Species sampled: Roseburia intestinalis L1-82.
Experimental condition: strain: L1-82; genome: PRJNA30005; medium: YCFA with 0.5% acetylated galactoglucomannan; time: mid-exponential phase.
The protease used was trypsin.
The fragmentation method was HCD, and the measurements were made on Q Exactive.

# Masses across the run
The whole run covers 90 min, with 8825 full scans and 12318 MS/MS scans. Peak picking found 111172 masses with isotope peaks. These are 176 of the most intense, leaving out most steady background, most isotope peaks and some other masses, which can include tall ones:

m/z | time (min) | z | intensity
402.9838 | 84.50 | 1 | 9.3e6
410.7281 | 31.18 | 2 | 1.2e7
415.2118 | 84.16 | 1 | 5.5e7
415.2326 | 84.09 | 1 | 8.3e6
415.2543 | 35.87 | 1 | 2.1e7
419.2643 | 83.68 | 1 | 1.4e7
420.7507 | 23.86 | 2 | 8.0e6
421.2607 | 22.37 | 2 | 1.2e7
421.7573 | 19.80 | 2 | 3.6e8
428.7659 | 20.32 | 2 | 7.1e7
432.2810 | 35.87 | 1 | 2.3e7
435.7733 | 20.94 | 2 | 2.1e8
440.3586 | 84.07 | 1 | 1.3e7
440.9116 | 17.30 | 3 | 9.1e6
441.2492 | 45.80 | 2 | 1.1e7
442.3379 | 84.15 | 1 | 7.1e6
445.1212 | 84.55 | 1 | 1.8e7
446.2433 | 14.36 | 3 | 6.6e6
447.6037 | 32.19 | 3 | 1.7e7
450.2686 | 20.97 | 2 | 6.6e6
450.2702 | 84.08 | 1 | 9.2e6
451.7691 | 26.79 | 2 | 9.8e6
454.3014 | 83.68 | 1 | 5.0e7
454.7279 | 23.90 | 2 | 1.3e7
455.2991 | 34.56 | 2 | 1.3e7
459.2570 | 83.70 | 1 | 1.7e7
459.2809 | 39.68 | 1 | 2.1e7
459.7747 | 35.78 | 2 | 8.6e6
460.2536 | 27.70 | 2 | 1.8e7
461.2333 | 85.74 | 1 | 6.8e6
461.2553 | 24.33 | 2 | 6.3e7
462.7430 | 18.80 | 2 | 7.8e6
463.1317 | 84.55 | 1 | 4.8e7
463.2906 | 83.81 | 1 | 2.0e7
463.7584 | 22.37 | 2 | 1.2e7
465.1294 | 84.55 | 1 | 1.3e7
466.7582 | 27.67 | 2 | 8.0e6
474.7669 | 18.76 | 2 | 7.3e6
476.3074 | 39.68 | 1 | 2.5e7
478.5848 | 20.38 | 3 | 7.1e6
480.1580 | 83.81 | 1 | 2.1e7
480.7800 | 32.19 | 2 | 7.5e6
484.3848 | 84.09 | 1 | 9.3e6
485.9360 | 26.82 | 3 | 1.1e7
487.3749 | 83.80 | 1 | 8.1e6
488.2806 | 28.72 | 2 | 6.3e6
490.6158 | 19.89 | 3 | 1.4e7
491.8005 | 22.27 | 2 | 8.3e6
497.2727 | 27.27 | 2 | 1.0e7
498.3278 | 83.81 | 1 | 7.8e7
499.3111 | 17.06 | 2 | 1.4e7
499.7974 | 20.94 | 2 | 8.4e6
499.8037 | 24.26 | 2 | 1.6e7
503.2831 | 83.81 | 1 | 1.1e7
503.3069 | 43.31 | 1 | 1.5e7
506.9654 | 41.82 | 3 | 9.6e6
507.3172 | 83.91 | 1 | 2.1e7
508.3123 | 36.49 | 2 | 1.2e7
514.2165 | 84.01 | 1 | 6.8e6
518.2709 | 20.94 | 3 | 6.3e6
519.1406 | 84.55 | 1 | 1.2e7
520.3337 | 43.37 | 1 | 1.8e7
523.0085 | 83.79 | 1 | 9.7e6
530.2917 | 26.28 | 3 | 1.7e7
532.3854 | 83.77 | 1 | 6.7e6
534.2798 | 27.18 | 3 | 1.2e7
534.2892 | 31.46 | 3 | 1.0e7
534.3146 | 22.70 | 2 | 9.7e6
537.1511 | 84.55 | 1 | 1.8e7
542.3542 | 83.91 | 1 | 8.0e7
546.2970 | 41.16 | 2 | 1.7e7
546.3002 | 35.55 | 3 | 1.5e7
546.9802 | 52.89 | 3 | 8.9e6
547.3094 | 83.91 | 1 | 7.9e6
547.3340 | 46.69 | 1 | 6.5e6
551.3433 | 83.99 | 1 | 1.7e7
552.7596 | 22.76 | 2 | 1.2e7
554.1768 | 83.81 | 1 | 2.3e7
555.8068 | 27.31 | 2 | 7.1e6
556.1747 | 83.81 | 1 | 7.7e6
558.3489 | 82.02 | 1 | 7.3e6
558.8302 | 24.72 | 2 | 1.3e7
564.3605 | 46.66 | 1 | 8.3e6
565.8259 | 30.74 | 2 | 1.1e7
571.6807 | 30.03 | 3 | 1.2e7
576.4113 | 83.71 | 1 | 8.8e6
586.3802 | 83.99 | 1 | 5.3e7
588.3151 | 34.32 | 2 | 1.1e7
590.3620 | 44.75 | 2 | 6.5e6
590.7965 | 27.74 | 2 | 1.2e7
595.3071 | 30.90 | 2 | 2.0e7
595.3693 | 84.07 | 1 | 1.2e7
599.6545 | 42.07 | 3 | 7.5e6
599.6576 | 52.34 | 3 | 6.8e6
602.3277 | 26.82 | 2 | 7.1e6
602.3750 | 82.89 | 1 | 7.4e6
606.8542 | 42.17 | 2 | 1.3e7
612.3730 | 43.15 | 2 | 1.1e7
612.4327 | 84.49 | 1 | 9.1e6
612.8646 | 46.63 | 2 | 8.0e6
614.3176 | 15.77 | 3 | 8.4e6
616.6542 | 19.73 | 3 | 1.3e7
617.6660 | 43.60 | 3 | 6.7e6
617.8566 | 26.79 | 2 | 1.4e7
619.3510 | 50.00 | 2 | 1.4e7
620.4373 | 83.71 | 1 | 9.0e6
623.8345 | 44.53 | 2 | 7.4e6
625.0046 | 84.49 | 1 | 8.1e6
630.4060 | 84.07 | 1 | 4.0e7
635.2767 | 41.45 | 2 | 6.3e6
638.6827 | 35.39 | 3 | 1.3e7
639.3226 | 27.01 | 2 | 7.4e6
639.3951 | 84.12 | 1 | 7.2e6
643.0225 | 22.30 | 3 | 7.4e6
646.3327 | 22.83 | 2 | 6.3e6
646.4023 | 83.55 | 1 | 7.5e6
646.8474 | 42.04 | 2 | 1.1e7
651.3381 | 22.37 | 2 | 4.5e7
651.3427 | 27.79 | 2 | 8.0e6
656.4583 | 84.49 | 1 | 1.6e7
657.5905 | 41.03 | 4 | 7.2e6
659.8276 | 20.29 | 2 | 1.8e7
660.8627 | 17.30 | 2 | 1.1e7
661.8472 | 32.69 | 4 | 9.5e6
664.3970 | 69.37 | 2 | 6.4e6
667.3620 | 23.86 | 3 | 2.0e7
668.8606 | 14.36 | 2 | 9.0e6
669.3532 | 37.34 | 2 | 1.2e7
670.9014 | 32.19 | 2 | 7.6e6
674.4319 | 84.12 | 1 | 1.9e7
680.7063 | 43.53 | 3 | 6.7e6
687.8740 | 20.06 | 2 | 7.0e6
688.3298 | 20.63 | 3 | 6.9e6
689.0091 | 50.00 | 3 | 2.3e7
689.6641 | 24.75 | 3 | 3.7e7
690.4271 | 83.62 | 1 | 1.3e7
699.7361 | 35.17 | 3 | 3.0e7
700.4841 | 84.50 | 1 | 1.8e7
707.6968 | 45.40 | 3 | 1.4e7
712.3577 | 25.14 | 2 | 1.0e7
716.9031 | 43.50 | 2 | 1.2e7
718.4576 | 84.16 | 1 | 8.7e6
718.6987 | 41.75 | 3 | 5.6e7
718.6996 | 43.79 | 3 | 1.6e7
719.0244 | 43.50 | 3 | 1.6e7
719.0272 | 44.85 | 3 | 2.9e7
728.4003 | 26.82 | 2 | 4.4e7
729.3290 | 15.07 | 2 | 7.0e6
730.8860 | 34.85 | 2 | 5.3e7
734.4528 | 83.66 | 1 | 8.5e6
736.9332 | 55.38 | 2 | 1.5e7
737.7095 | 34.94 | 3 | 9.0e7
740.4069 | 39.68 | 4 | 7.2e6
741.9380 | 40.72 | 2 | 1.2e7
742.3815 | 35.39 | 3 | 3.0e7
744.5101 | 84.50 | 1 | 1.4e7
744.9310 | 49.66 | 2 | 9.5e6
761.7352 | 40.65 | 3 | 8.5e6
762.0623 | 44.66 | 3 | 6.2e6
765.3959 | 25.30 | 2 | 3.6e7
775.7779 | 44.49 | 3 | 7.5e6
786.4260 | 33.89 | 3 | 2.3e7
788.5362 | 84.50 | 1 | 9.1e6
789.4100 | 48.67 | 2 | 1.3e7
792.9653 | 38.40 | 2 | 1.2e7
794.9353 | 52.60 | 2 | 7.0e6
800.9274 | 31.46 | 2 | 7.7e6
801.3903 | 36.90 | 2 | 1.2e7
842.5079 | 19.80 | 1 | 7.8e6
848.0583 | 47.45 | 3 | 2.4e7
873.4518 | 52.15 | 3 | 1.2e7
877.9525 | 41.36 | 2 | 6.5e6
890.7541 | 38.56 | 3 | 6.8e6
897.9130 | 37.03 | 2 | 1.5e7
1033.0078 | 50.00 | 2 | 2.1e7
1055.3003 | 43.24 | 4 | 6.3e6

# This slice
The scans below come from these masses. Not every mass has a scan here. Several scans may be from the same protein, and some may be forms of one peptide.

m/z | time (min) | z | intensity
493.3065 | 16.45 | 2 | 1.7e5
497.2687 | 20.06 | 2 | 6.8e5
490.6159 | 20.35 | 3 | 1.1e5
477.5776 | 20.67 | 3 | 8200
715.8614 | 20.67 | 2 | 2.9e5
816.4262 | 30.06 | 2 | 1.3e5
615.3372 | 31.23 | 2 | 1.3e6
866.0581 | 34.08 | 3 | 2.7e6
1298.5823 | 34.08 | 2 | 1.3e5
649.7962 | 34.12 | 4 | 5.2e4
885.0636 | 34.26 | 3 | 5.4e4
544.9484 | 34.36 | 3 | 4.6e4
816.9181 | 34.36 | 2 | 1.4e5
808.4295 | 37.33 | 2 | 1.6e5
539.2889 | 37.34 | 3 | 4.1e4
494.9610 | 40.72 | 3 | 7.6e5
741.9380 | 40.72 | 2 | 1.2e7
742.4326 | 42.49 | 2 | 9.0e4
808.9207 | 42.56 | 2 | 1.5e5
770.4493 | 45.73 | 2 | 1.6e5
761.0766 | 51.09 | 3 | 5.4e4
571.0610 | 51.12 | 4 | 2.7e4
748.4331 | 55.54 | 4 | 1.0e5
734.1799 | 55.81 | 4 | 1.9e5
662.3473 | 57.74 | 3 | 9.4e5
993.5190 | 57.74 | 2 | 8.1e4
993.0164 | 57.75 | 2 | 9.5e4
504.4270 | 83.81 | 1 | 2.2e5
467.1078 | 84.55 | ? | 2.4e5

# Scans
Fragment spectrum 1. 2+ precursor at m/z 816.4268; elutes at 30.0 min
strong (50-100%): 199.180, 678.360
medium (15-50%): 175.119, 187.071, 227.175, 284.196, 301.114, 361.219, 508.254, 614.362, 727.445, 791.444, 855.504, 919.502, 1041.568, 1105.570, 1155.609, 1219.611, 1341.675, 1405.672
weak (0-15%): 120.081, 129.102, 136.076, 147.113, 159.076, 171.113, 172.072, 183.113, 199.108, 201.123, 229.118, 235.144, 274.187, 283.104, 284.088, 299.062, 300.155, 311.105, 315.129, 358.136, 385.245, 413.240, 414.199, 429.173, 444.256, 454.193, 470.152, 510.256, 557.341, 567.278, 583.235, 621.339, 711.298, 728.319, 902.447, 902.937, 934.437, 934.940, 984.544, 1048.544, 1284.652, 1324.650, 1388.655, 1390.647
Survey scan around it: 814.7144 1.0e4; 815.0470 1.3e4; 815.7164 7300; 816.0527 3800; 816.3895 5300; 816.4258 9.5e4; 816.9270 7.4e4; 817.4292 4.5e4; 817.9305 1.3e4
First choice: LIGENGEQLGIM(+15.99)SVR, probability 0.99
Protein: Translation initiation factor IF-3 (infC, C7GFZ7)
Peak identities: 199.180 = a2, 678.360 = y6, 227.175 = b2, 1341.675 = y13-CH4SO, 614.362 = y6-CH4SO, 1405.672 = y13, 919.502 = y8, 791.444 = y7, 175.119 = y1, 361.219 = y3, 855.504 = y8-CH4SO, 1155.609 = y11-CH4SO, 1041.568 = y10-CH4SO, 508.254 = y4, 1219.611 = y11, 301.114 = GEN internal, 187.071 = GE internal, 1105.570 = y10, 727.445 = y7-CH4SO, 284.196 = b3, 444.256 = y4-CH4SO, 1048.544 = y9, 300.155 = IGE internal, 274.187 = y2, 621.339 = y5, 414.199 = IGEN internal, 159.076 = GE-CO internal, 1388.655 = y13-NH3, 510.256 = b5-NH3, 172.072 = NG internal, 283.104 = GEN-H2O internal, 358.136 = GENG internal, 413.240 = b4, 984.544 = y9-CH4SO, 385.245 = a4, 557.341 = y5-CH4SO, 171.113 = IG internal, 429.173 = NGEQ internal, 1284.652 = y12-CH4SO, 315.129 = GEQ internal, 567.278 = b6-NH3

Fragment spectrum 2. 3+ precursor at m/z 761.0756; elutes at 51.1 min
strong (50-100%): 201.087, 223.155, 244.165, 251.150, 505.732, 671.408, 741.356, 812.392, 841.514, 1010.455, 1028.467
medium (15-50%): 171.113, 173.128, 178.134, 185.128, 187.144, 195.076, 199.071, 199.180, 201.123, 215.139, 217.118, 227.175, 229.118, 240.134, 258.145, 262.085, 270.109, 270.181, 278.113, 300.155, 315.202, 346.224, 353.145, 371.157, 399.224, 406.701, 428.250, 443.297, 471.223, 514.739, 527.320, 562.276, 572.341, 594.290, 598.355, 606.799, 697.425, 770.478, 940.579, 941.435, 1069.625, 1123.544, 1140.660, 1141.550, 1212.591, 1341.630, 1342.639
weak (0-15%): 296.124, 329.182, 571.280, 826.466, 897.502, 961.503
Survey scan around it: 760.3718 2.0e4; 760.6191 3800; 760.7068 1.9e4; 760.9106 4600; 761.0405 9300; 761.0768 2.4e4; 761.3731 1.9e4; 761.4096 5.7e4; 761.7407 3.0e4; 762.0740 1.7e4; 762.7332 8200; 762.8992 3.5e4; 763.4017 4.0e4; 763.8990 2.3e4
First choice: HILDDFAESLAEVAVVEKAPK, probability 0.99
Protein: Translation initiation factor IF-3 (infC, C7GFZ7)
Peak identities: 223.155 = a2, 812.392 = b7, 841.514 = y8, 1010.455 = b9-H2O, 251.150 = b2, 201.087 = AE internal, 244.165 = y2, 1028.467 = b9, 505.732 = b9-H2O^2+, 741.356 = b6, 671.408 = y6, 941.435 = b8, 1069.625 = y10, 201.123 = SL internal, 770.478 = y7, 562.276 = b10-H2O^2+, 1140.660 = y11, 315.202 = y3, 940.579 = y9, 594.290 = b5, 514.739 = b9^2+, 229.118 = LD internal, 572.341 = y5, 406.701 = b7^2+, 199.180 = IL-CO internal, 240.134 = b4^2+, 443.297 = y4, 1342.639 = b12 13C, 171.113 = VA internal, 227.175 = IL internal, 471.223 = b8^2+, 399.224 = EVAV internal, 300.155 = AEV internal, 346.224 = b3-H2O, 428.250 = VEKA internal, 258.145 = EK internal, 270.181 = VAV internal, 606.799 = b11^2+, 173.128 = SL-CO internal, 1341.630 = b12, 1141.550 = b10, 1212.591 = b11, 1123.544 = b10-H2O, 185.128 = LA internal, 571.280 = b10^2+, 329.182 = EKA internal

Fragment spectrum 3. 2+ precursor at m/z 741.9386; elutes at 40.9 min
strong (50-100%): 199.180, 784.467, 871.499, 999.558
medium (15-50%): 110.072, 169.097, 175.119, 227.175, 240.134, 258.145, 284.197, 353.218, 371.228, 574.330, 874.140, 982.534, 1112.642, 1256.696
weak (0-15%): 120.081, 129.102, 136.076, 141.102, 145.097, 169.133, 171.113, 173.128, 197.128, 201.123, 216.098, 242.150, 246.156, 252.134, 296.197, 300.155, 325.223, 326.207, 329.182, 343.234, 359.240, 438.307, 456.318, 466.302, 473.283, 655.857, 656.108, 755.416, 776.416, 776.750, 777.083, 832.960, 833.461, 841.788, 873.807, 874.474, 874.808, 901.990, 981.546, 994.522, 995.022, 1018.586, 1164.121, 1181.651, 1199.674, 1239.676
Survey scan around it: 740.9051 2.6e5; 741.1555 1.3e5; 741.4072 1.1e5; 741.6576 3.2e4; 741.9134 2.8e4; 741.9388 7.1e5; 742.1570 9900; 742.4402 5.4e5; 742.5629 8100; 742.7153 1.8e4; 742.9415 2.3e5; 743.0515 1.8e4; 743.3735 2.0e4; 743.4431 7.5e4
First choice: LLGSLQSPITNLAR, probability 0.99
Protein: Large ribosomal subunit protein uL10 (rplJ, C7G6S3)
Peak identities: 784.467 = y7, 871.499 = y8, 199.180 = a2, 999.558 = y9, 1256.696 = y12, 227.175 = b2, 240.134 = LGS-H2O internal, 353.218 = b4-H2O, 175.119 = y1, 371.228 = b4, 258.145 = LGS internal, 1112.642 = y10, 284.197 = b3, 574.330 = y5, 982.534 = y9-NH3, 242.150 = LQ internal, 171.113 = LG internal, 343.234 = a4, 1199.674 = y11, 246.156 = y2, 329.182 = SLQ internal, 201.123 = SL internal, 216.098 = QS internal, 173.128 = SL-CO internal, 981.546 = y9-H2O, 473.283 = y4, 1239.676 = y12-NH3, 466.302 = b5-H2O, 359.240 = y3

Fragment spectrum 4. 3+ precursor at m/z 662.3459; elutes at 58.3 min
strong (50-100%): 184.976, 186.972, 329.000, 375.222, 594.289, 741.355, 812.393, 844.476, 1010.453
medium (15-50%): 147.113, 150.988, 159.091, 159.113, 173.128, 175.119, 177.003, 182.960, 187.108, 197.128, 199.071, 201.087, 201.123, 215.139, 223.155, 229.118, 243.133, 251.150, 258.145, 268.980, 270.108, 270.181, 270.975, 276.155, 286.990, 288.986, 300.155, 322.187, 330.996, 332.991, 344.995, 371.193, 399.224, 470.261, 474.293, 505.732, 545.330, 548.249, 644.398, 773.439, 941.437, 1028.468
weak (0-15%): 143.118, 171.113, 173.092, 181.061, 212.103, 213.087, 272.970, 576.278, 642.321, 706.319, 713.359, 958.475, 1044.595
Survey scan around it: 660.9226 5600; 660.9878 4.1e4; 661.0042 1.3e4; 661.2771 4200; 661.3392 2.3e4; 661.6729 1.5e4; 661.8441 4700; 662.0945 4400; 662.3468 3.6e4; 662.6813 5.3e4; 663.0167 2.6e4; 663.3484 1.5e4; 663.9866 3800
Relative to scan 2, this peptide measures about 296.19 Da lighter. The peaks in common include scan 2's b2, b5, b6, b7, b8 and b9. Moved by the same mass: that scan's y4 to 147.113 (y1 here), y5 to 276.155 (y2 here), y6 to 375.222 (y3 here), y7 to 474.293 (y4 here), y8 to 545.330 (y5 here).
First choice: HILDDFAESLAEVAVVEK, probability 0.99
Protein: Translation initiation factor IF-3 (infC, C7GFZ7)
Peak identities: 844.476 = y8, 812.393 = b7, 741.355 = b6, 594.289 = b5, 375.222 = y3, 1010.453 = b9-H2O, 773.439 = y7, 201.123 = SL internal, 201.087 = AE internal, 173.128 = SL-CO internal, 276.155 = y2, 251.150 = b2, 300.155 = AEV internal, 371.193 = AEVA internal, 258.145 = y2-H2O, 147.113 = y1, 545.330 = y5, 644.398 = y6, 223.155 = a2, 229.118 = LD internal, 1028.468 = b9, 941.437 = b8, 474.293 = y4, 399.224 = EVAV internal, 505.732 = b9-H2O^2+, 270.181 = VAV internal, 576.278 = b5-H2O, 173.092 = AE-CO internal, 713.359 = a6, 171.113 = VA internal, 1044.595 = y10, 143.118 = VA-CO internal

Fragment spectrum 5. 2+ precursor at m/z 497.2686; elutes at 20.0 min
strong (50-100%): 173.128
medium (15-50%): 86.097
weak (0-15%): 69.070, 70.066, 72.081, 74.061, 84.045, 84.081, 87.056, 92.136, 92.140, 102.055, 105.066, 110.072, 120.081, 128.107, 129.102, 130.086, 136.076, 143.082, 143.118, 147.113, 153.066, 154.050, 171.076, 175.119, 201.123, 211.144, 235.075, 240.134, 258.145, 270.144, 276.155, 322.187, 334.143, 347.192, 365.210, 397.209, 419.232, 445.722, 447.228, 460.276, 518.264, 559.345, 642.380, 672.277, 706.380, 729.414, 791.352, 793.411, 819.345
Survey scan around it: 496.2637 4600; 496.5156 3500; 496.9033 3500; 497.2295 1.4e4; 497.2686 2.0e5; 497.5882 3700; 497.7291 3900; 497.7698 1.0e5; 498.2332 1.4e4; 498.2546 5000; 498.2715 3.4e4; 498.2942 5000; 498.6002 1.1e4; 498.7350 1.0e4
First choice: SISM(+15.99)VLAEK, probability 0.99
Protein: Translation initiation factor IF-3 (infC, C7GFZ7)
Peak identities: 173.128 = a2, 86.097 = Imm-L/I, 729.414 = y7-CH4SO, 793.411 = y7, 72.081 = Imm-V, 201.123 = b2, 129.102 = y1-H2O, 147.113 = y1, 235.075 = SM(+15.99) internal, 347.192 = y3, 84.081 = Imm-K-NH3, 334.143 = SM(+15.99)V internal, 460.276 = y4, 559.345 = y5, 130.086 = y1-NH3, 365.210 = y7-CH4SO^2+, 276.155 = y2, 258.145 = y2-H2O, 270.144 = b3-H2O, 102.055 = Imm-E, 447.228 = ISM(+15.99)V internal, 84.045 = Imm-E-H2O, 706.380 = y6, 397.209 = y7^2+, 642.380 = y6-CH4SO

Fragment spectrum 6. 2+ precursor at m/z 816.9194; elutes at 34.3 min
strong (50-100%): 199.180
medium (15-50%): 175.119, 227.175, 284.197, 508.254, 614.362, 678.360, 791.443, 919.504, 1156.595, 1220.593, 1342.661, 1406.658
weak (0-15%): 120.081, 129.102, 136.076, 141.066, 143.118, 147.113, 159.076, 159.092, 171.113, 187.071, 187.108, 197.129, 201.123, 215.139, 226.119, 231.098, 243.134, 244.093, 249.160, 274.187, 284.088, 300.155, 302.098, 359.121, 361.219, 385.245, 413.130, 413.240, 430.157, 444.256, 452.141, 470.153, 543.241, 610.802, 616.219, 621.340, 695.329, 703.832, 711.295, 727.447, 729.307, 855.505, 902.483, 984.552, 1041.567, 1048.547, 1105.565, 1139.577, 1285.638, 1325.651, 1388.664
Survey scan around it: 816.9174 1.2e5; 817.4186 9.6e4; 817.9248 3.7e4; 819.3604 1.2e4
Against scan 1, this peptide measures about 0.99 Da heavier. The peaks in common include scan 1's y3, y4, y5, y6, y7, y8, y9 and y10. Moved by the same mass: scan 1's y11 to 1220.593, y13 to 1406.658.
First choice: LIGEN(+0.98)GEQLGIM(+15.99)SVR, probability 0.99
Protein: Translation initiation factor IF-3 (infC, C7GFZ7)
Peak identities: 199.180 = a2, 678.360 = y6, 1342.661 = y13-CH4SO, 227.175 = b2, 1406.658 = y13, 1156.595 = y11-CH4SO, 1220.593 = y11, 614.362 = y6-CH4SO, 791.443 = y7, 175.119 = y1, 919.504 = y8, 284.197 = b3, 508.254 = y4, 361.219 = y3, 1041.567 = y10-CH4SO, 855.505 = y8-CH4SO, 727.447 = y7-CH4SO, 187.071 = GE internal, 1105.565 = y10, 302.098 = GEN(+0.98) internal, 300.155 = IGE internal, 1048.547 = y9, 171.113 = IG internal, 159.076 = GE-CO internal, 444.256 = y4-CH4SO, 274.187 = y2, 143.118 = IG-CO internal, 430.157 = N(+0.98)GEQ internal, 385.245 = a4, 621.340 = y5, 984.552 = y9-CH4SO, 413.240 = b4, 284.088 = GEN(+0.98)-H2O internal, 610.802 = y11^2+, 187.108 = SV internal, 1285.638 = y12-CH4SO, 703.832 = y13^2+, 359.121 = GEN(+0.98)G internal, 902.483 = y8-NH3

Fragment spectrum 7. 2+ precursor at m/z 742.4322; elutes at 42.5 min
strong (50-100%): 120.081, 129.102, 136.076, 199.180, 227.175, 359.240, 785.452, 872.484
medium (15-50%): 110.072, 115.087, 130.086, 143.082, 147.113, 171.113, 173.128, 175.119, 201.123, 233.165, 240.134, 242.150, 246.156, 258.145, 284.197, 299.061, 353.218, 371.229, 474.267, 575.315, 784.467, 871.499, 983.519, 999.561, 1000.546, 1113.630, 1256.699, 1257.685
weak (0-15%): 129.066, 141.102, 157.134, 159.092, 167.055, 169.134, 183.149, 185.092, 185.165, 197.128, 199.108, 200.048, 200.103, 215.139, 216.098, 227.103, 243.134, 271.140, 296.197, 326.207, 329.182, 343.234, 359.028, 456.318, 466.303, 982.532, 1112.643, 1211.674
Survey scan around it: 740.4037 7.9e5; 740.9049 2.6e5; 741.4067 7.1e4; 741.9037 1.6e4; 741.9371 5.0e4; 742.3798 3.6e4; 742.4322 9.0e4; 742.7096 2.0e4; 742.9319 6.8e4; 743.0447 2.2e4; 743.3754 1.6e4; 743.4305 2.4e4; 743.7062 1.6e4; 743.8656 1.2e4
Compared with scan 3, this peptide measures about 0.99 Da heavier. Recurring here: scan 3's b2, b3, b4, y1, y2 and y3. Moved by the same mass: scan 3's y4 to 474.267, y5 to 575.315, y7 to 785.452, y8 to 872.484, y9 to 1000.546.
First choice: LLGSLQSPITN(+0.98)LAR, probability 0.99
Protein: Large ribosomal subunit protein uL10 (rplJ, C7G6S3)
Peak identities: 199.180 = a2, 785.452 = y7, 359.240 = y3, 872.484 = y8, 227.175 = b2, 240.134 = LGS-H2O internal, 1257.685 = y12, 175.119 = y1, 1000.546 = y9, 353.218 = b4-H2O, 246.156 = y2, 983.519 = y9-NH3, 258.145 = LGS internal, 201.123 = SL internal, 371.229 = b4, 242.150 = LQ internal, 284.197 = b3, 474.267 = y4, 1113.630 = y10, 171.113 = LG internal, 173.128 = SL-CO internal, 575.315 = y5, 343.234 = a4, 197.128 = IT-H2O internal, 215.139 = IT internal, 216.098 = QS internal, 329.182 = SLQ internal, 982.532 = y9-H2O, 185.092 = SP internal, 466.303 = b5-H2O

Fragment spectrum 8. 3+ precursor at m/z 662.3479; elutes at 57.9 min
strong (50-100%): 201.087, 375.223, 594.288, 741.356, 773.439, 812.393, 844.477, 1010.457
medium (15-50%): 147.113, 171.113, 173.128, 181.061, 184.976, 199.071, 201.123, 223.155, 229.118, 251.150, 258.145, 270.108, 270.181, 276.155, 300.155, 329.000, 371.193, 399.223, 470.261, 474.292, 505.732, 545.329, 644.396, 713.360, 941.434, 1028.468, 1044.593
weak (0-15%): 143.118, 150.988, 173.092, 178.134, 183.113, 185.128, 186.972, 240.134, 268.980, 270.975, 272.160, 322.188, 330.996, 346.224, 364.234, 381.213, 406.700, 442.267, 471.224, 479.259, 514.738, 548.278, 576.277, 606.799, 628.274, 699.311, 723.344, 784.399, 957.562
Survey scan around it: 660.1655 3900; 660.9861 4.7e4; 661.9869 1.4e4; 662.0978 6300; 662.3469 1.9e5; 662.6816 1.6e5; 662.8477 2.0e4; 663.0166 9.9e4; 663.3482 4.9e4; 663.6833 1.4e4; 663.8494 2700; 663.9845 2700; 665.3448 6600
Same precursor as scan 4 and at about the same time. The peaks in common include that scan's y2, y3, y4, y5, y6, y7, y8 and y10.
First choice: HILDDFAESLAEVAVVEK, probability 0.99
Protein: Translation initiation factor IF-3 (infC, C7GFZ7)
Peak identities: 741.356 = b6, 844.477 = y8, 812.393 = b7, 594.288 = b5, 375.223 = y3, 1010.457 = b9-H2O, 201.087 = AE internal, 773.439 = y7, 545.329 = y5, 251.150 = b2, 173.128 = SL-CO internal, 644.396 = y6, 1028.468 = b9, 300.155 = AEV internal, 201.123 = SL internal, 371.193 = AEVA internal, 474.292 = y4, 276.155 = y2, 223.155 = a2, 941.434 = b8, 258.145 = y2-H2O, 505.732 = b9-H2O^2+, 399.223 = EVAV internal, 147.113 = y1, 270.181 = VAV internal, 229.118 = LD internal, 1044.593 = y10, 171.113 = VA internal, 713.360 = a6, 957.562 = y9, 406.700 = b7^2+, 143.118 = VA-CO internal, 346.224 = b3-H2O, 173.092 = AE-CO internal, 240.134 = b4^2+, 514.738 = b9^2+, 479.259 = b4, 784.399 = a7, 471.224 = b8^2+, 723.344 = b6-H2O, 364.234 = b3, 185.128 = LA internal, 576.277 = b5-H2O, 272.160 = SLA internal, 606.799 = b11^2+, 183.113 = SL-H2O internal

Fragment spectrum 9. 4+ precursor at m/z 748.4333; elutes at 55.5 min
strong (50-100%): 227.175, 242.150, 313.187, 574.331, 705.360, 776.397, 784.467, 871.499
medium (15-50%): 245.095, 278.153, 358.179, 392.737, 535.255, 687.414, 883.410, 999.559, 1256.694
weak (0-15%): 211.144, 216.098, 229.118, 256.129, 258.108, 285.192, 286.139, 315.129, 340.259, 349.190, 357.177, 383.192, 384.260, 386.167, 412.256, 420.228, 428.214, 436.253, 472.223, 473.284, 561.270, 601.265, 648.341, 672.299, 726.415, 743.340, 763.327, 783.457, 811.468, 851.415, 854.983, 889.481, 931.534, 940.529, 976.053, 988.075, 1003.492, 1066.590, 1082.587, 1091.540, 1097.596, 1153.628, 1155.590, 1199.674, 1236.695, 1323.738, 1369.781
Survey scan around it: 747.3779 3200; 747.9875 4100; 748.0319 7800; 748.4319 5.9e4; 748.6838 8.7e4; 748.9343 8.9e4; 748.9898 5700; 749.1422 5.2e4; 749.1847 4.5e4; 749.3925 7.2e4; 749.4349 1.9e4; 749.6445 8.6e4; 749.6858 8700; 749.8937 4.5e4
First choice: unknown

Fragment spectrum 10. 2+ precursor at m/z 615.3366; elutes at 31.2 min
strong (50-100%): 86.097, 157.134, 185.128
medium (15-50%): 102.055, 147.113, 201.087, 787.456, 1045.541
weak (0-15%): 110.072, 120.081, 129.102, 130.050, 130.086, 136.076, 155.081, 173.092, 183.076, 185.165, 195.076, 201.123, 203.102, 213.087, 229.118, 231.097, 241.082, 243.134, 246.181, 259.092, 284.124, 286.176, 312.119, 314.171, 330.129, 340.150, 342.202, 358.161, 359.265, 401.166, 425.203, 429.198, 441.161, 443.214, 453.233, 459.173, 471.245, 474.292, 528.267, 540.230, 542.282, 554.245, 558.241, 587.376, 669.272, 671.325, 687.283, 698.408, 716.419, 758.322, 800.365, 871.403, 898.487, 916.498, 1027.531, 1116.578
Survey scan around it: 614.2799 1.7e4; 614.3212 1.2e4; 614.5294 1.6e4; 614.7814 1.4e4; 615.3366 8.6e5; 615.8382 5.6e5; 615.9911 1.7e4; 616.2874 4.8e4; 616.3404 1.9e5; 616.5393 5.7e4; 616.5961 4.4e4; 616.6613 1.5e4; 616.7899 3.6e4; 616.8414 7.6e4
First choice: LAEEAELDLVK, probability 0.99
Protein: Translation initiation factor IF-3 (infC, C7GFZ7)
Peak identities: 86.097 = Imm-L/I, 157.134 = a2, 185.128 = b2, 201.087 = AE internal, 787.456 = y7, 1045.541 = y9, 102.055 = Imm-E, 147.113 = y1, 587.376 = y5, 916.498 = y8, 173.092 = AE-CO internal, 314.171 = b3, 1116.578 = y10, 716.419 = y6, 129.102 = y1-H2O, 474.292 = y4, 330.129 = AEE internal, 359.265 = y3, 246.181 = y2, 130.086 = y1-NH3, 312.119 = AEE-H2O internal, 259.092 = EE internal, 241.082 = EE-H2O internal, 231.097 = EE-CO internal, 429.198 = AELD internal, 358.161 = ELD internal, 1027.531 = y9-H2O, 229.118 = LD internal, 342.202 = LDL internal, 898.487 = y8-H2O, 443.214 = b4, 340.150 = ELD-H2O internal, 471.245 = ELDL internal, 401.166 = AEEA internal, 183.076 = AE-H2O internal, 201.123 = LD-CO internal, 698.408 = y6-H2O, 871.403 = b8, 243.134 = EL internal, 286.176 = a3, 459.173 = EEAE internal, 425.203 = b4-H2O

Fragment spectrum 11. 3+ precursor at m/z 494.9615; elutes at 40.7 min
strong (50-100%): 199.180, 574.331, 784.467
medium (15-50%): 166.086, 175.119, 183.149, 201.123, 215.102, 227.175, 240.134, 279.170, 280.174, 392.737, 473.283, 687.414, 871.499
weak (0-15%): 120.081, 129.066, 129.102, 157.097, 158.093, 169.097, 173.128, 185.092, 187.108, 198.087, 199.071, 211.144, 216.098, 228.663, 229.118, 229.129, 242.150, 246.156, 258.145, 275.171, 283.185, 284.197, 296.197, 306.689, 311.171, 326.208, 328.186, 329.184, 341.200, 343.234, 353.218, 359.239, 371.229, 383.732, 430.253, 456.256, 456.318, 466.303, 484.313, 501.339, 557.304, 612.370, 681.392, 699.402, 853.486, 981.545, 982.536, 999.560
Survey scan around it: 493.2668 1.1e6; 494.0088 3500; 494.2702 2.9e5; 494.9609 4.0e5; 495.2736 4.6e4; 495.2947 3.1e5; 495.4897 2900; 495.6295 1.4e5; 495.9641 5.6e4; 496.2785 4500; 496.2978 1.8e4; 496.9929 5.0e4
The same neutral mass as scan 3, at another charge and at about the same time. Recurring here: scan 3's y1, y2, y3, y4, y5, y7, y8 and y9.
First choice: LLGSLQSPITNLAR, probability 0.99
Protein: Large ribosomal subunit protein uL10 (rplJ, C7G6S3)
Peak identities: 574.331 = y5, 199.180 = a2, 784.467 = y7, 183.149 = PI-CO internal, 227.175 = b2, 871.499 = y8, 175.119 = y1, 473.283 = y4, 240.134 = LGS-H2O internal, 687.414 = y6, 201.123 = SL internal, 392.737 = y7^2+, 246.156 = y2, 258.145 = LGS internal, 216.098 = QS internal, 242.150 = LQ internal, 371.229 = b4, 359.239 = y3, 353.218 = b4-H2O, 329.184 = SLQ internal, 211.144 = PI internal, 681.392 = b7-H2O, 173.128 = SL-CO internal, 198.087 = QS-H2O internal, 456.318 = a5, 466.303 = b5-H2O, 484.313 = b5, 383.732 = y7-H2O^2+, 157.097 = SP-CO internal, 699.402 = b7, 229.129 = y2-NH3, 343.234 = a4, 982.536 = y9-NH3, 999.560 = y9, 311.171 = SLQ-H2O internal, 185.092 = SP internal, 284.197 = b3, 853.486 = y8-H2O, 456.256 = y4-NH3, 158.093 = y1-NH3, 981.545 = y9-H2O, 612.370 = b6, 557.304 = y5-NH3

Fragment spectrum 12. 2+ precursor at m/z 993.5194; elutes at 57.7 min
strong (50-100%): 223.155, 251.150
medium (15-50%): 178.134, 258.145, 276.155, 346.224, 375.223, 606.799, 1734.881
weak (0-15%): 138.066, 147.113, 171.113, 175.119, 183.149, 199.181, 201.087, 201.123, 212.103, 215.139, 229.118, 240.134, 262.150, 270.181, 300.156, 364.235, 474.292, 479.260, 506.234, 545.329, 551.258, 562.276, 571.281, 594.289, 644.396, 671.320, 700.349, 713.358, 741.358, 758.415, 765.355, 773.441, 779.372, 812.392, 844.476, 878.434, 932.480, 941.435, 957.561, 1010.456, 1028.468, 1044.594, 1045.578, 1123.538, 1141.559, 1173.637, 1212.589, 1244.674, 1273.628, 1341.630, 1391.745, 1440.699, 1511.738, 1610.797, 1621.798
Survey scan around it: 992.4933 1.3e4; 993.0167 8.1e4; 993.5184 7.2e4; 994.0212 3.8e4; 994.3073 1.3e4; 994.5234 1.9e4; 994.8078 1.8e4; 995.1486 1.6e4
First choice: HILDDFAESLAEVAVVEK with an M+1 precursor, probability 0.99
Protein: Translation initiation factor IF-3 (infC, C7GFZ7)
Peak identities: 223.155 = a2, 251.150 = b2, 346.224 = b3-H2O, 375.223 = y3, 1734.881 = y16, 258.145 = y2-H2O, 276.155 = y2, 606.799 = b11^2+, 1341.630 = b12, 545.329 = y5, 474.292 = y4, 671.320 = b12^2+, 594.289 = b5, 147.113 = y1, 562.276 = b10-H2O^2+, 812.392 = b7, 1511.738 = b14, 1028.468 = b9, 844.476 = y8, 941.435 = b8, 201.087 = AE internal, 1141.559 = b10, 1010.456 = b9-H2O, 479.260 = b4, 201.123 = SL internal, 364.235 = b3, 1212.589 = b11, 741.358 = b6, 1123.538 = b10-H2O, 1244.674 = y12, 1621.798 = y15, 1610.797 = b15, 644.396 = y6, 300.156 = AEV internal, 229.118 = LD internal, 1440.699 = b13, 1173.637 = y11, 270.181 = VAV internal, 571.281 = b10^2+, 773.441 = y7, 713.358 = a6, 171.113 = VA internal, 1044.594 = y10, 957.561 = y9, 1391.745 = y13

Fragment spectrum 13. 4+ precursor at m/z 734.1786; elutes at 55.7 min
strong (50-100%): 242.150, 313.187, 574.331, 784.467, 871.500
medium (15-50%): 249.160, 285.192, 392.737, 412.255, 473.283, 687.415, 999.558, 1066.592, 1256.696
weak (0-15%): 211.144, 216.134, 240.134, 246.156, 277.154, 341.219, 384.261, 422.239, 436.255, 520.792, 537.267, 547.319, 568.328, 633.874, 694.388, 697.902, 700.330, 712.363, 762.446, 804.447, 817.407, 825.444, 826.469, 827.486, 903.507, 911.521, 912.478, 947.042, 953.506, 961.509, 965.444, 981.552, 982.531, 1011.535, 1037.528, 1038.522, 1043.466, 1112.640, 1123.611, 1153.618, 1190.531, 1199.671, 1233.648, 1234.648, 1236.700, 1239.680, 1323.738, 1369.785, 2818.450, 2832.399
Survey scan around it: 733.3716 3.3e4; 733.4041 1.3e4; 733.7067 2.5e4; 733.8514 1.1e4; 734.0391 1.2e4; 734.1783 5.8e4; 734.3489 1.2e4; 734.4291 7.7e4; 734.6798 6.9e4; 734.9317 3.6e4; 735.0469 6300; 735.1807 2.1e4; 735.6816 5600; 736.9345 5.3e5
Compared with scan 11, the neutral mass is about 1450.82 Da heavier. The peaks in common include that scan's y2, y4, y5, y6, y7, y7^2+, y8 and y9.
First choice: AVAAVPSREELLSKLLGSLQSPITNLAR, probability 0.99
Protein: Large ribosomal subunit protein uL10 (rplJ, C7G6S3)
Peak identities: 784.467 = y7, 313.187 = b4, 242.150 = b3, 871.500 = y8, 574.331 = y5, 392.737 = y7^2+, 999.558 = y9, 687.415 = y6, 1256.696 = y12, 412.255 = b5, 473.283 = y4, 285.192 = a4, 1369.785 = y13, 384.261 = a5, 1236.700 = b12, 216.134 = SK internal, 246.156 = y2, 1323.738 = b13, 712.363 = PSREEL internal, 982.531 = y9-NH3, 211.144 = PI internal, 981.552 = y9-H2O, 1199.671 = y11, 436.255 = y8^2+, 1123.611 = b11, 1112.640 = y10, 1239.680 = y12-NH3, 341.219 = VAAV internal, 911.521 = b18^2+

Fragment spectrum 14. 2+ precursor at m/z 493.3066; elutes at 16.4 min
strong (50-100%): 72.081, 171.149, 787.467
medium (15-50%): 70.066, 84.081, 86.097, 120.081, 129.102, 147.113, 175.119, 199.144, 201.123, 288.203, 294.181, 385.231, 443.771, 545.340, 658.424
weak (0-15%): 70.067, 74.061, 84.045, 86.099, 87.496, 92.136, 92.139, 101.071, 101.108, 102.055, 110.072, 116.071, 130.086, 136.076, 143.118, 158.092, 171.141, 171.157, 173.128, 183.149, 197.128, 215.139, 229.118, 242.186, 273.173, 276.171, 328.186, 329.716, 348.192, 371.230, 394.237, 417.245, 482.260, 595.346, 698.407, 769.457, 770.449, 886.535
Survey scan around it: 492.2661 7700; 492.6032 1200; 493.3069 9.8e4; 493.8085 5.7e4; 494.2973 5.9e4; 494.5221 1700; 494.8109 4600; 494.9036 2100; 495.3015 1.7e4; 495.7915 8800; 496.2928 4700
First choice: VVELKEIR, probability 0.99
Protein: Translation initiation factor IF-3 (infC, C7GFZ7)
Peak identities: 72.081 = Imm-V, 171.149 = a2, 787.467 = y6, 199.144 = b2, 288.203 = y2, 385.231 = y6-H2O^2+, 658.424 = y5, 86.097 = Imm-L/I, 443.771 = y7^2+, 201.123 = VE-CO internal, 545.340 = y4, 84.081 = Imm-K-NH3, 175.119 = y1, 328.186 = b3, 417.245 = y3, 229.118 = VE internal, 394.237 = y6^2+, 329.716 = y5^2+, 886.535 = y7, 769.457 = y6-H2O, 102.055 = Imm-E, 84.045 = Imm-E-H2O, 158.092 = y1-NH3, 371.230 = ELK internal, 101.108 = Imm-K, 242.186 = LK internal, 273.173 = y4^2+, 698.407 = b6

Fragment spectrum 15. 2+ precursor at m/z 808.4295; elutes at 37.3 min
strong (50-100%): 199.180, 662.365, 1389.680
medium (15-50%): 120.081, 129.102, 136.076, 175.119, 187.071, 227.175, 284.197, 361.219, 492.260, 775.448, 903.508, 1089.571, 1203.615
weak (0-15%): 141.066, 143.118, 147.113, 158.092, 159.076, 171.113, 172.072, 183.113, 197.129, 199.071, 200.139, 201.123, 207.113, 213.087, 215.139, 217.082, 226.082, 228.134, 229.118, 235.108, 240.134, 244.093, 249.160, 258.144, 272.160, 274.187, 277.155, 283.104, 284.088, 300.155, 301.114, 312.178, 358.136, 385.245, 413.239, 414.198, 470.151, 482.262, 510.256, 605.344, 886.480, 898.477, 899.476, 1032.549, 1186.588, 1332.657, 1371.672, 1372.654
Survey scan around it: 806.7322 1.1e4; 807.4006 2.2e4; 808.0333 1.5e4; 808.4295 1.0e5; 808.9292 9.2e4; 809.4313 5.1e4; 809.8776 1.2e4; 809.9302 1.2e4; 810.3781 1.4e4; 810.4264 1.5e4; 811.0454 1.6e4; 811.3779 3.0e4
Compared with scan 1, the neutral mass is about 15.99 Da lighter. Shared peaks include that scan's b2, b3, b4, y1, y2 and y3. Moved by the same mass: that scan's y4 to 492.260, y5 to 605.344, y6 to 662.365, y7 to 775.448, y8 to 903.508.
First choice: LIGENGEQLGIMSVR, probability 0.99
Protein: Translation initiation factor IF-3 (infC, C7GFZ7)
Peak identities: 199.180 = a2, 1389.680 = y13, 662.365 = y6, 1089.571 = y10, 775.448 = y7, 492.260 = y4, 903.508 = y8, 1203.615 = y11, 227.175 = b2, 175.119 = y1, 361.219 = y3, 187.071 = GE internal, 284.197 = b3, 301.114 = GEN internal, 1032.549 = y9, 300.155 = IGE internal, 1372.654 = y13-NH3, 171.113 = IG internal, 143.118 = IG-CO internal, 605.344 = y5, 1332.657 = y12, 274.187 = y2, 886.480 = y8-NH3, 159.076 = GE-CO internal, 510.256 = b5-NH3, 385.245 = a4, 1186.588 = y11-NH3, 172.072 = NG internal, 244.093 = EN internal, 1371.672 = y13-H2O, 414.198 = IGEN internal, 358.136 = GENG internal, 413.239 = b4, 226.082 = EN-H2O internal, 158.092 = y1-NH3, 283.104 = GEN-H2O internal

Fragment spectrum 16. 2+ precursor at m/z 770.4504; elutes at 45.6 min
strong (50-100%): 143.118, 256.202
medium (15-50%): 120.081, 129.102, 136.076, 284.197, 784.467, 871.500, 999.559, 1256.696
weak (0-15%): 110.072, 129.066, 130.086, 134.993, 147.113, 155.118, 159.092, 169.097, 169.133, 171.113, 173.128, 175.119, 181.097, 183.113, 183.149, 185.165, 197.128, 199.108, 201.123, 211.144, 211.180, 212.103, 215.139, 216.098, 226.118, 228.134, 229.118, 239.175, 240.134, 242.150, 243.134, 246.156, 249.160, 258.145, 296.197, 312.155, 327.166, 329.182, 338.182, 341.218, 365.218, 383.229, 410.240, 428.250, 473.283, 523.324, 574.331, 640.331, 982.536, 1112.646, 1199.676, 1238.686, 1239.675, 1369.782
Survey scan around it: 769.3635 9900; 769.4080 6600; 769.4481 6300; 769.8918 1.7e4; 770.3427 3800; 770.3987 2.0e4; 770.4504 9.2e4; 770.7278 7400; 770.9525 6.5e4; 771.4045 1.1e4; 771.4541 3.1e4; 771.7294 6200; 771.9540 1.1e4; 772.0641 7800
Against scan 11, the neutral mass is about 57.02 Da heavier. Shared peaks include that scan's y1, y2, y4, y5, y7, y8 and y9. Moved by the same mass: scan 11's b2 to 284.197, b3 to 341.218, b4 to 428.250.
First choice: (+57.02)-LLGSLQSPITNLAR, probability 0.85
Protein: Large ribosomal subunit protein uL10 (rplJ, C7G6S3)
Peak identities: 143.118 = a1, 256.202 = a2, 1256.696 = y12, 871.500 = y8, 784.467 = y7, 999.559 = y9, 284.197 = b2, 175.119 = y1, 410.240 = b4-H2O, 341.218 = b3, 1112.646 = y10, 428.250 = b4, 201.123 = SL internal, 1199.676 = y11, 1369.782 = y13, 173.128 = SL-CO internal, 171.113 = b1, 258.145 = LGS internal, 240.134 = LGS-H2O internal, 197.128 = IT-H2O internal, 982.536 = y9-NH3, 523.324 = b5-H2O, 183.113 = SL-H2O internal, 183.149 = PI-CO internal, 1239.675 = y12-NH3, 242.150 = LQ internal, 574.331 = y5, 228.134 = NL internal, 215.139 = IT internal, 246.156 = y2, 1238.686 = y12-H2O, 211.144 = PI internal, 329.182 = SLQ internal, 473.283 = y4, 216.098 = QS internal

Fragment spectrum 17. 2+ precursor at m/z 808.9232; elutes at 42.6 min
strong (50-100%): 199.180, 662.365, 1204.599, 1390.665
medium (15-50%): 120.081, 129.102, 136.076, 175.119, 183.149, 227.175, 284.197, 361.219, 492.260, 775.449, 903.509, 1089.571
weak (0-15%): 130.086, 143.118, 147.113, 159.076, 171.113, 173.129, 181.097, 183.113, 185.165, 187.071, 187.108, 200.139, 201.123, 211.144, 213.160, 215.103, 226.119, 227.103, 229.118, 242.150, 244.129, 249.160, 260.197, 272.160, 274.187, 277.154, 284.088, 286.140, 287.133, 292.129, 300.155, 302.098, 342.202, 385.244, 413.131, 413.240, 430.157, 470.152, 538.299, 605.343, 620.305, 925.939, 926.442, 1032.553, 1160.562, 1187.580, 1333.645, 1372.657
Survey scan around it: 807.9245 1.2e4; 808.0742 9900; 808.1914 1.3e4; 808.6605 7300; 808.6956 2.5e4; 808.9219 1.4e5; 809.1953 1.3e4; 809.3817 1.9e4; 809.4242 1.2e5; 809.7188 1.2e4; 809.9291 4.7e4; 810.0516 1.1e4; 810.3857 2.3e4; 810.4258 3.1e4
Compared with scan 15, the neutral mass is about 0.99 Da heavier. Recurring here: scan 15's y3, y4, y5, y6, y7, y8, y9 and y10. Shifted by that mass: scan 15's y11 to 1204.599, y12 to 1333.645, y13 to 1390.665.
First choice: LIGEN(+0.98)GEQLGIMSVR, probability 0.99
Protein: Translation initiation factor IF-3 (infC, C7GFZ7)
Peak identities: 199.180 = a2, 662.365 = y6, 1390.665 = y13, 1204.599 = y11, 227.175 = b2, 1089.571 = y10, 775.449 = y7, 492.260 = y4, 175.119 = y1, 903.509 = y8, 361.219 = y3, 284.197 = b3, 187.108 = SV internal, 187.071 = GE internal, 1032.553 = y9, 302.098 = GEN(+0.98) internal, 1333.645 = y12, 300.155 = IGE internal, 171.113 = IG internal, 159.076 = GE-CO internal, 274.187 = y2, 605.343 = y5, 385.244 = a4, 284.088 = GEN(+0.98)-H2O internal, 1187.580 = y11-NH3, 1372.657 = y13-H2O, 413.240 = b4, 430.157 = N(+0.98)GEQ internal, 143.118 = IG-CO internal, 242.150 = QL internal

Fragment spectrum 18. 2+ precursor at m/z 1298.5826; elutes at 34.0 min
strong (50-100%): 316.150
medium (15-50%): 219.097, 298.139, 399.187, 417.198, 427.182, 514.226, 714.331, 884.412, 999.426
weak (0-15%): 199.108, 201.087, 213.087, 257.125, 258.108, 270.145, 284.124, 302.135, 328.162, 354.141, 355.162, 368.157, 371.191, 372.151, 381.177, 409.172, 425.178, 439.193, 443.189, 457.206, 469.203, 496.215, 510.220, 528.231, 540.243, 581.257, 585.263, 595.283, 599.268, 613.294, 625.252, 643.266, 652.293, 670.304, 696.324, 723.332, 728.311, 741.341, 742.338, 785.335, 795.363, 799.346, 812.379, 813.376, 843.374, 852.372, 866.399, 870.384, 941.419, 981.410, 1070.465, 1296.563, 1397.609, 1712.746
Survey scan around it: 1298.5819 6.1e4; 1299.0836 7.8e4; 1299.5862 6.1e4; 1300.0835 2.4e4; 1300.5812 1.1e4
First choice: GGAADAAVEAAPAEETAAAEEPAETPAE, probability 0.90
Protein: Large ribosomal subunit protein uL10 (rplJ, C7G6S3)
Peak identities: 316.150 = y3, 714.331 = y7, 417.198 = y4, 399.187 = y4-H2O, 298.139 = y3-H2O, 219.097 = y2, 427.182 = PAEE internal, 514.226 = b7, 884.412 = b11, 528.231 = y5-H2O, 813.376 = b10, 742.338 = b9, 425.178 = b6-H2O, 599.268 = y6-H2O, 696.324 = y7-H2O, 443.189 = b6, 270.145 = TPA internal, 613.294 = b8, 258.108 = AAD internal, 354.141 = b5-H2O, 496.215 = b7-H2O, 201.087 = y2-H2O, 199.108 = TP internal, 866.399 = b11-H2O, 372.151 = b5, 795.363 = b10-H2O, 1397.609 = y14-H2O, 257.125 = b4, 302.135 = ETA internal, 843.374 = y8, 284.124 = ETA-H2O internal, 595.283 = b8-H2O, 371.191 = AAVE internal, 1712.746 = y17

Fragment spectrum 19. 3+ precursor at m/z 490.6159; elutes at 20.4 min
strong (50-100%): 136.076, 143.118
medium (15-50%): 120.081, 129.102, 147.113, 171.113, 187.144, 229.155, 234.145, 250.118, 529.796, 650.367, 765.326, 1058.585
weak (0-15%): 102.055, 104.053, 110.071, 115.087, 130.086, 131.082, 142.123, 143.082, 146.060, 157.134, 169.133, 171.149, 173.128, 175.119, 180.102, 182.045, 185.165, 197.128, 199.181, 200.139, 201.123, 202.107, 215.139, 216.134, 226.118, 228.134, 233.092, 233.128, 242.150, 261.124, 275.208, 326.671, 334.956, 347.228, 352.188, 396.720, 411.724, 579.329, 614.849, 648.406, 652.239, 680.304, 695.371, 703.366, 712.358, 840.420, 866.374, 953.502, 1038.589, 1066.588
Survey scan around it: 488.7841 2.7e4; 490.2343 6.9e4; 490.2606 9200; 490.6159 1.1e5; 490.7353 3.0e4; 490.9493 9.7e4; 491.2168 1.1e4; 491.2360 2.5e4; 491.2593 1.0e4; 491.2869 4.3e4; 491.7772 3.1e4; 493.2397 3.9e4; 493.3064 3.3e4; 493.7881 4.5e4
First choice: AVAAVPSREELLSK, probability 0.99
Protein: Large ribosomal subunit protein uL10 (rplJ, C7G6S3)
Peak identities: 143.118 = a2, 129.102 = y1-H2O, 171.113 = b2, 147.113 = y1, 234.145 = y2, 650.367 = y12^2+, 529.796 = y9^2+, 1058.585 = y9, 242.150 = b3, 130.086 = y1-NH3, 614.849 = y11^2+, 216.134 = y2-H2O, 579.329 = y10^2+, 712.358 = PSREEL internal, 102.055 = Imm-E, 347.228 = y3

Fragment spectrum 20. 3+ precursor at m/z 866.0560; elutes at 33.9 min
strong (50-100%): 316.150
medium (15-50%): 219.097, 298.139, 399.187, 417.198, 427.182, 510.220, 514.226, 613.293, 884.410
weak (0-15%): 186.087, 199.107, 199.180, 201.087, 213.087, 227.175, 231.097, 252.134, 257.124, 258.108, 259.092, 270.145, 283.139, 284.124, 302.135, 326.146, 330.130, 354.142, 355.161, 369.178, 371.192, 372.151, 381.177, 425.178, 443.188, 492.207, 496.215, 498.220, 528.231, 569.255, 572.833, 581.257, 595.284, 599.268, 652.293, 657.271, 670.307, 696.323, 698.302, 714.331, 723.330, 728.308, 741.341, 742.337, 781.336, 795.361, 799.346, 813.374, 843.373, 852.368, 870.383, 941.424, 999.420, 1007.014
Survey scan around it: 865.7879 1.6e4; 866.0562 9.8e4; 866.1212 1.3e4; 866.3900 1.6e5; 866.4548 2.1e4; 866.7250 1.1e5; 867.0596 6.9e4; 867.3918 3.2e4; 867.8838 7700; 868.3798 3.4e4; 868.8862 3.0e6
Same neutral mass as scan 18, in a different charge state and at about the same time. Shared peaks include scan 18's b9, b10, b11, y2, y3, y4, y7 and y8.
First choice: GGAADAAVEAAPAEETAAAEEPAETPAE, probability 0.99
Protein: Large ribosomal subunit protein uL10 (rplJ, C7G6S3)
Peak identities: 316.150 = y3, 298.139 = y3-H2O, 399.187 = y4-H2O, 219.097 = y2, 417.198 = y4, 884.410 = b11, 427.182 = PAEE internal, 514.226 = b7, 613.293 = b8, 813.374 = b10, 714.331 = y7, 443.188 = b6, 201.087 = y2-H2O, 742.337 = b9, 528.231 = y5-H2O, 270.145 = TPA internal, 425.178 = b6-H2O, 372.151 = b5, 354.142 = b5-H2O, 599.268 = y6-H2O, 696.323 = y7-H2O, 259.092 = EE internal, 186.087 = b3, 213.087 = ET-H2O internal, 284.124 = ETA-H2O internal, 302.135 = ETA internal, 496.215 = b7-H2O, 258.108 = AAD internal, 199.107 = TP internal, 257.124 = b4, 595.284 = b8-H2O, 371.192 = AAVE internal, 231.097 = ET internal, 330.130 = AEE internal, 795.361 = b10-H2O, 252.134 = TPA-H2O internal, 843.373 = y8, 369.178 = EAAP internal

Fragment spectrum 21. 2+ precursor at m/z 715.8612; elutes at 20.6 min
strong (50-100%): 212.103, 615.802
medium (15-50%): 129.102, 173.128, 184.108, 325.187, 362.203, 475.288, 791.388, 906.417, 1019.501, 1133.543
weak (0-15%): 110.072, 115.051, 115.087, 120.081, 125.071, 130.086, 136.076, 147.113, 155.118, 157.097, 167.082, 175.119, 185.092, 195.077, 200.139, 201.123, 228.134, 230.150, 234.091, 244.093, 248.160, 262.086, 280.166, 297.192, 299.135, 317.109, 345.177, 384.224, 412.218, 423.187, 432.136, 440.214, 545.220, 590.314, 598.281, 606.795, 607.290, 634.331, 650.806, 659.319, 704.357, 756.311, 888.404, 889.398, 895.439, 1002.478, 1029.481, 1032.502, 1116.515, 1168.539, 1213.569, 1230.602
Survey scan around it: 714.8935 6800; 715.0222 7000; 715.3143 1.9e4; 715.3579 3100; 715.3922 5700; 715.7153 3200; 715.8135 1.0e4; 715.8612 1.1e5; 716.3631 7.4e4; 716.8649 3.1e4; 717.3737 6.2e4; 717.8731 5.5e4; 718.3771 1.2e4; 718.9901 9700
First choice: LSPNIDSNDLNTK, probability 0.99
Protein: Translation initiation factor IF-3 (infC, C7GFZ7)
Peak identities: 212.103 = PN internal, 615.802 = y11^2+, 906.417 = y8, 1019.501 = y9, 129.102 = y1-H2O, 791.388 = y7, 1133.543 = y10, 325.187 = PNI internal, 173.128 = a2, 362.203 = y3, 184.108 = PN-CO internal, 475.288 = y4, 607.290 = y11-NH3^2+, 167.082 = SP-H2O internal, 440.214 = PNID internal, 147.113 = y1, 248.160 = y2, 201.123 = b2, 280.166 = b3-H2O, 200.139 = NI-CO internal, 1230.602 = y11, 590.314 = y5, 130.086 = y1-NH3, 345.177 = y3-NH3, 704.357 = y6, 228.134 = NI internal, 185.092 = SP internal, 432.136 = DSND internal, 412.218 = b4, 157.097 = SP-CO internal, 889.398 = y8-NH3, 888.404 = y8-H2O, 299.135 = SPN internal, 230.150 = y2-H2O, 606.795 = y11-H2O^2+, 650.806 = y12-NH3^2+, 1116.515 = y10-NH3, 659.319 = y12^2+, 384.224 = a4, 1002.478 = y9-NH3, 1213.569 = y11-NH3, 317.109 = DSN internal

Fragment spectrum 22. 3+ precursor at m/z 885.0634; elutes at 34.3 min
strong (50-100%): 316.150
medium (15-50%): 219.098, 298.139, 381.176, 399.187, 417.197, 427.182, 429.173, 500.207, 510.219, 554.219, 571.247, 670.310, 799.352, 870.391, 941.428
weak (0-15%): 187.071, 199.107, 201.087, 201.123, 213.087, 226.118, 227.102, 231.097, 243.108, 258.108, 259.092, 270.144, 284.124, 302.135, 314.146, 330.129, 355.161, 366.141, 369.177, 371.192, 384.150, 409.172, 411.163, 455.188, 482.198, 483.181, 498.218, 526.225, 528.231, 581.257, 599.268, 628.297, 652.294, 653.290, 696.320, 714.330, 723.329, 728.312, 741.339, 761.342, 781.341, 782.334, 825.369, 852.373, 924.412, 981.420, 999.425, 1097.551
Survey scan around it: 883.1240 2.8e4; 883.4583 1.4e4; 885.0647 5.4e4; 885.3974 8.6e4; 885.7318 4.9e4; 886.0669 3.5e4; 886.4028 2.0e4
First choice: (+57.02)-GGAADAAVEAAPAEETAAAEEPAETPAE, probability 0.35
Protein: Large ribosomal subunit protein uL10 (rplJ, C7G6S3), if the peptide is right
Peak identities: 316.150 = y3, 298.139 = y3-H2O, 399.187 = y4-H2O, 571.247 = b7, 417.197 = y4, 870.391 = b10, 429.173 = b5, 427.182 = PAEE internal, 670.310 = b8, 219.098 = y2, 941.428 = b11, 799.352 = b9, 500.207 = b6, 243.108 = b3, 714.330 = y7, 201.087 = y2-H2O, 528.231 = y5-H2O, 199.107 = TP internal, 411.163 = b5-H2O, 270.144 = TPA internal, 599.268 = y6-H2O, 284.124 = ETA-H2O internal, 314.146 = b4, 258.108 = AAD internal, 227.102 = EP internal, 259.092 = EE internal, 696.320 = y7-H2O, 330.129 = AEE internal, 302.135 = ETA internal, 231.097 = ET internal, 371.192 = AAVE internal, 482.198 = b6-H2O, 213.087 = ET-H2O internal, 369.177 = EAAP internal, 825.369 = y8-H2O, 781.341 = b9-H2O, 187.071 = AD internal

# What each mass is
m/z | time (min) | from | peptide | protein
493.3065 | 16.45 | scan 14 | VVELKEIR | infC
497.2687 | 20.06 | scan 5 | SISM(+15.99)VLAEK | infC
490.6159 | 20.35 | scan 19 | AVAAVPSREELLSK | rplJ
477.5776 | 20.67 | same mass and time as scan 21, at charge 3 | LSPNIDSNDLNTK | infC
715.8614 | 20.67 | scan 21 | LSPNIDSNDLNTK | infC
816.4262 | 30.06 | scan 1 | LIGENGEQLGIM(+15.99)SVR | infC
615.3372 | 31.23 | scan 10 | LAEEAELDLVK | infC
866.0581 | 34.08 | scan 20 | GGAADAAVEAAPAEETAAAEEPAETPAE | rplJ
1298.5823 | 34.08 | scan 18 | GGAADAAVEAAPAEETAAAEEPAETPAE | rplJ
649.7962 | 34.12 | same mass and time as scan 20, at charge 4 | GGAADAAVEAAPAEETAAAEEPAETPAE | rplJ
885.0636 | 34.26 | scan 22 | (+57.02)-GGAADAAVEAAPAEETAAAEEPAETPAE (only a guess) | rplJ, if the peptide is right
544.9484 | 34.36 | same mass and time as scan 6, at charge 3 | LIGEN(+0.98)GEQLGIM(+15.99)SVR | infC
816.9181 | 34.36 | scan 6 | LIGEN(+0.98)GEQLGIM(+15.99)SVR | infC
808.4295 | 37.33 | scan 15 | LIGENGEQLGIMSVR | infC
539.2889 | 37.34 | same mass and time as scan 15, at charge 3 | LIGENGEQLGIMSVR | infC
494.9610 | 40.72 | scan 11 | LLGSLQSPITNLAR | rplJ
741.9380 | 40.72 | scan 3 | LLGSLQSPITNLAR | rplJ
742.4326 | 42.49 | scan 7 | LLGSLQSPITN(+0.98)LAR | rplJ
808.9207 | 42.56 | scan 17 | LIGEN(+0.98)GEQLGIMSVR | infC
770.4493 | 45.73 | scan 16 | (+57.02)-LLGSLQSPITNLAR | rplJ
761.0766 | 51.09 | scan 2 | HILDDFAESLAEVAVVEKAPK | infC
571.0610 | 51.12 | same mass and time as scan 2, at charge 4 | HILDDFAESLAEVAVVEKAPK | infC
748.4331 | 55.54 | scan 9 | unassigned | -
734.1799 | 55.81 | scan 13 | AVAAVPSREELLSKLLGSLQSPITNLAR | rplJ
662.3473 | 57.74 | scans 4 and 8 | HILDDFAESLAEVAVVEK | infC
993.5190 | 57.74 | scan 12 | HILDDFAESLAEVAVVEK with an M+1 precursor | infC
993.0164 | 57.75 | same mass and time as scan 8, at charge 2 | HILDDFAESLAEVAVVEK | infC
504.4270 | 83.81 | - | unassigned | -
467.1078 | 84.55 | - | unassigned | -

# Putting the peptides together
- Scans 1, 2, 4, 5, 6, 8, 10, 12, 14, 15, 17 and 21: 7 peptides of Translation initiation factor IF-3 (infC, C7GFZ7). These scans cover residues 13-27, 32-42, 77-97, 130-150 and 155-163 of its 165 residues.
- Scans 3, 7, 11, 13, 16, 18, 19 and 20: 4 peptides of Large ribosomal subunit protein uL10 (rplJ, C7G6S3). These scans cover residues 124-151 and 160-187 of its 187 residues. Scan 22 may belong here too.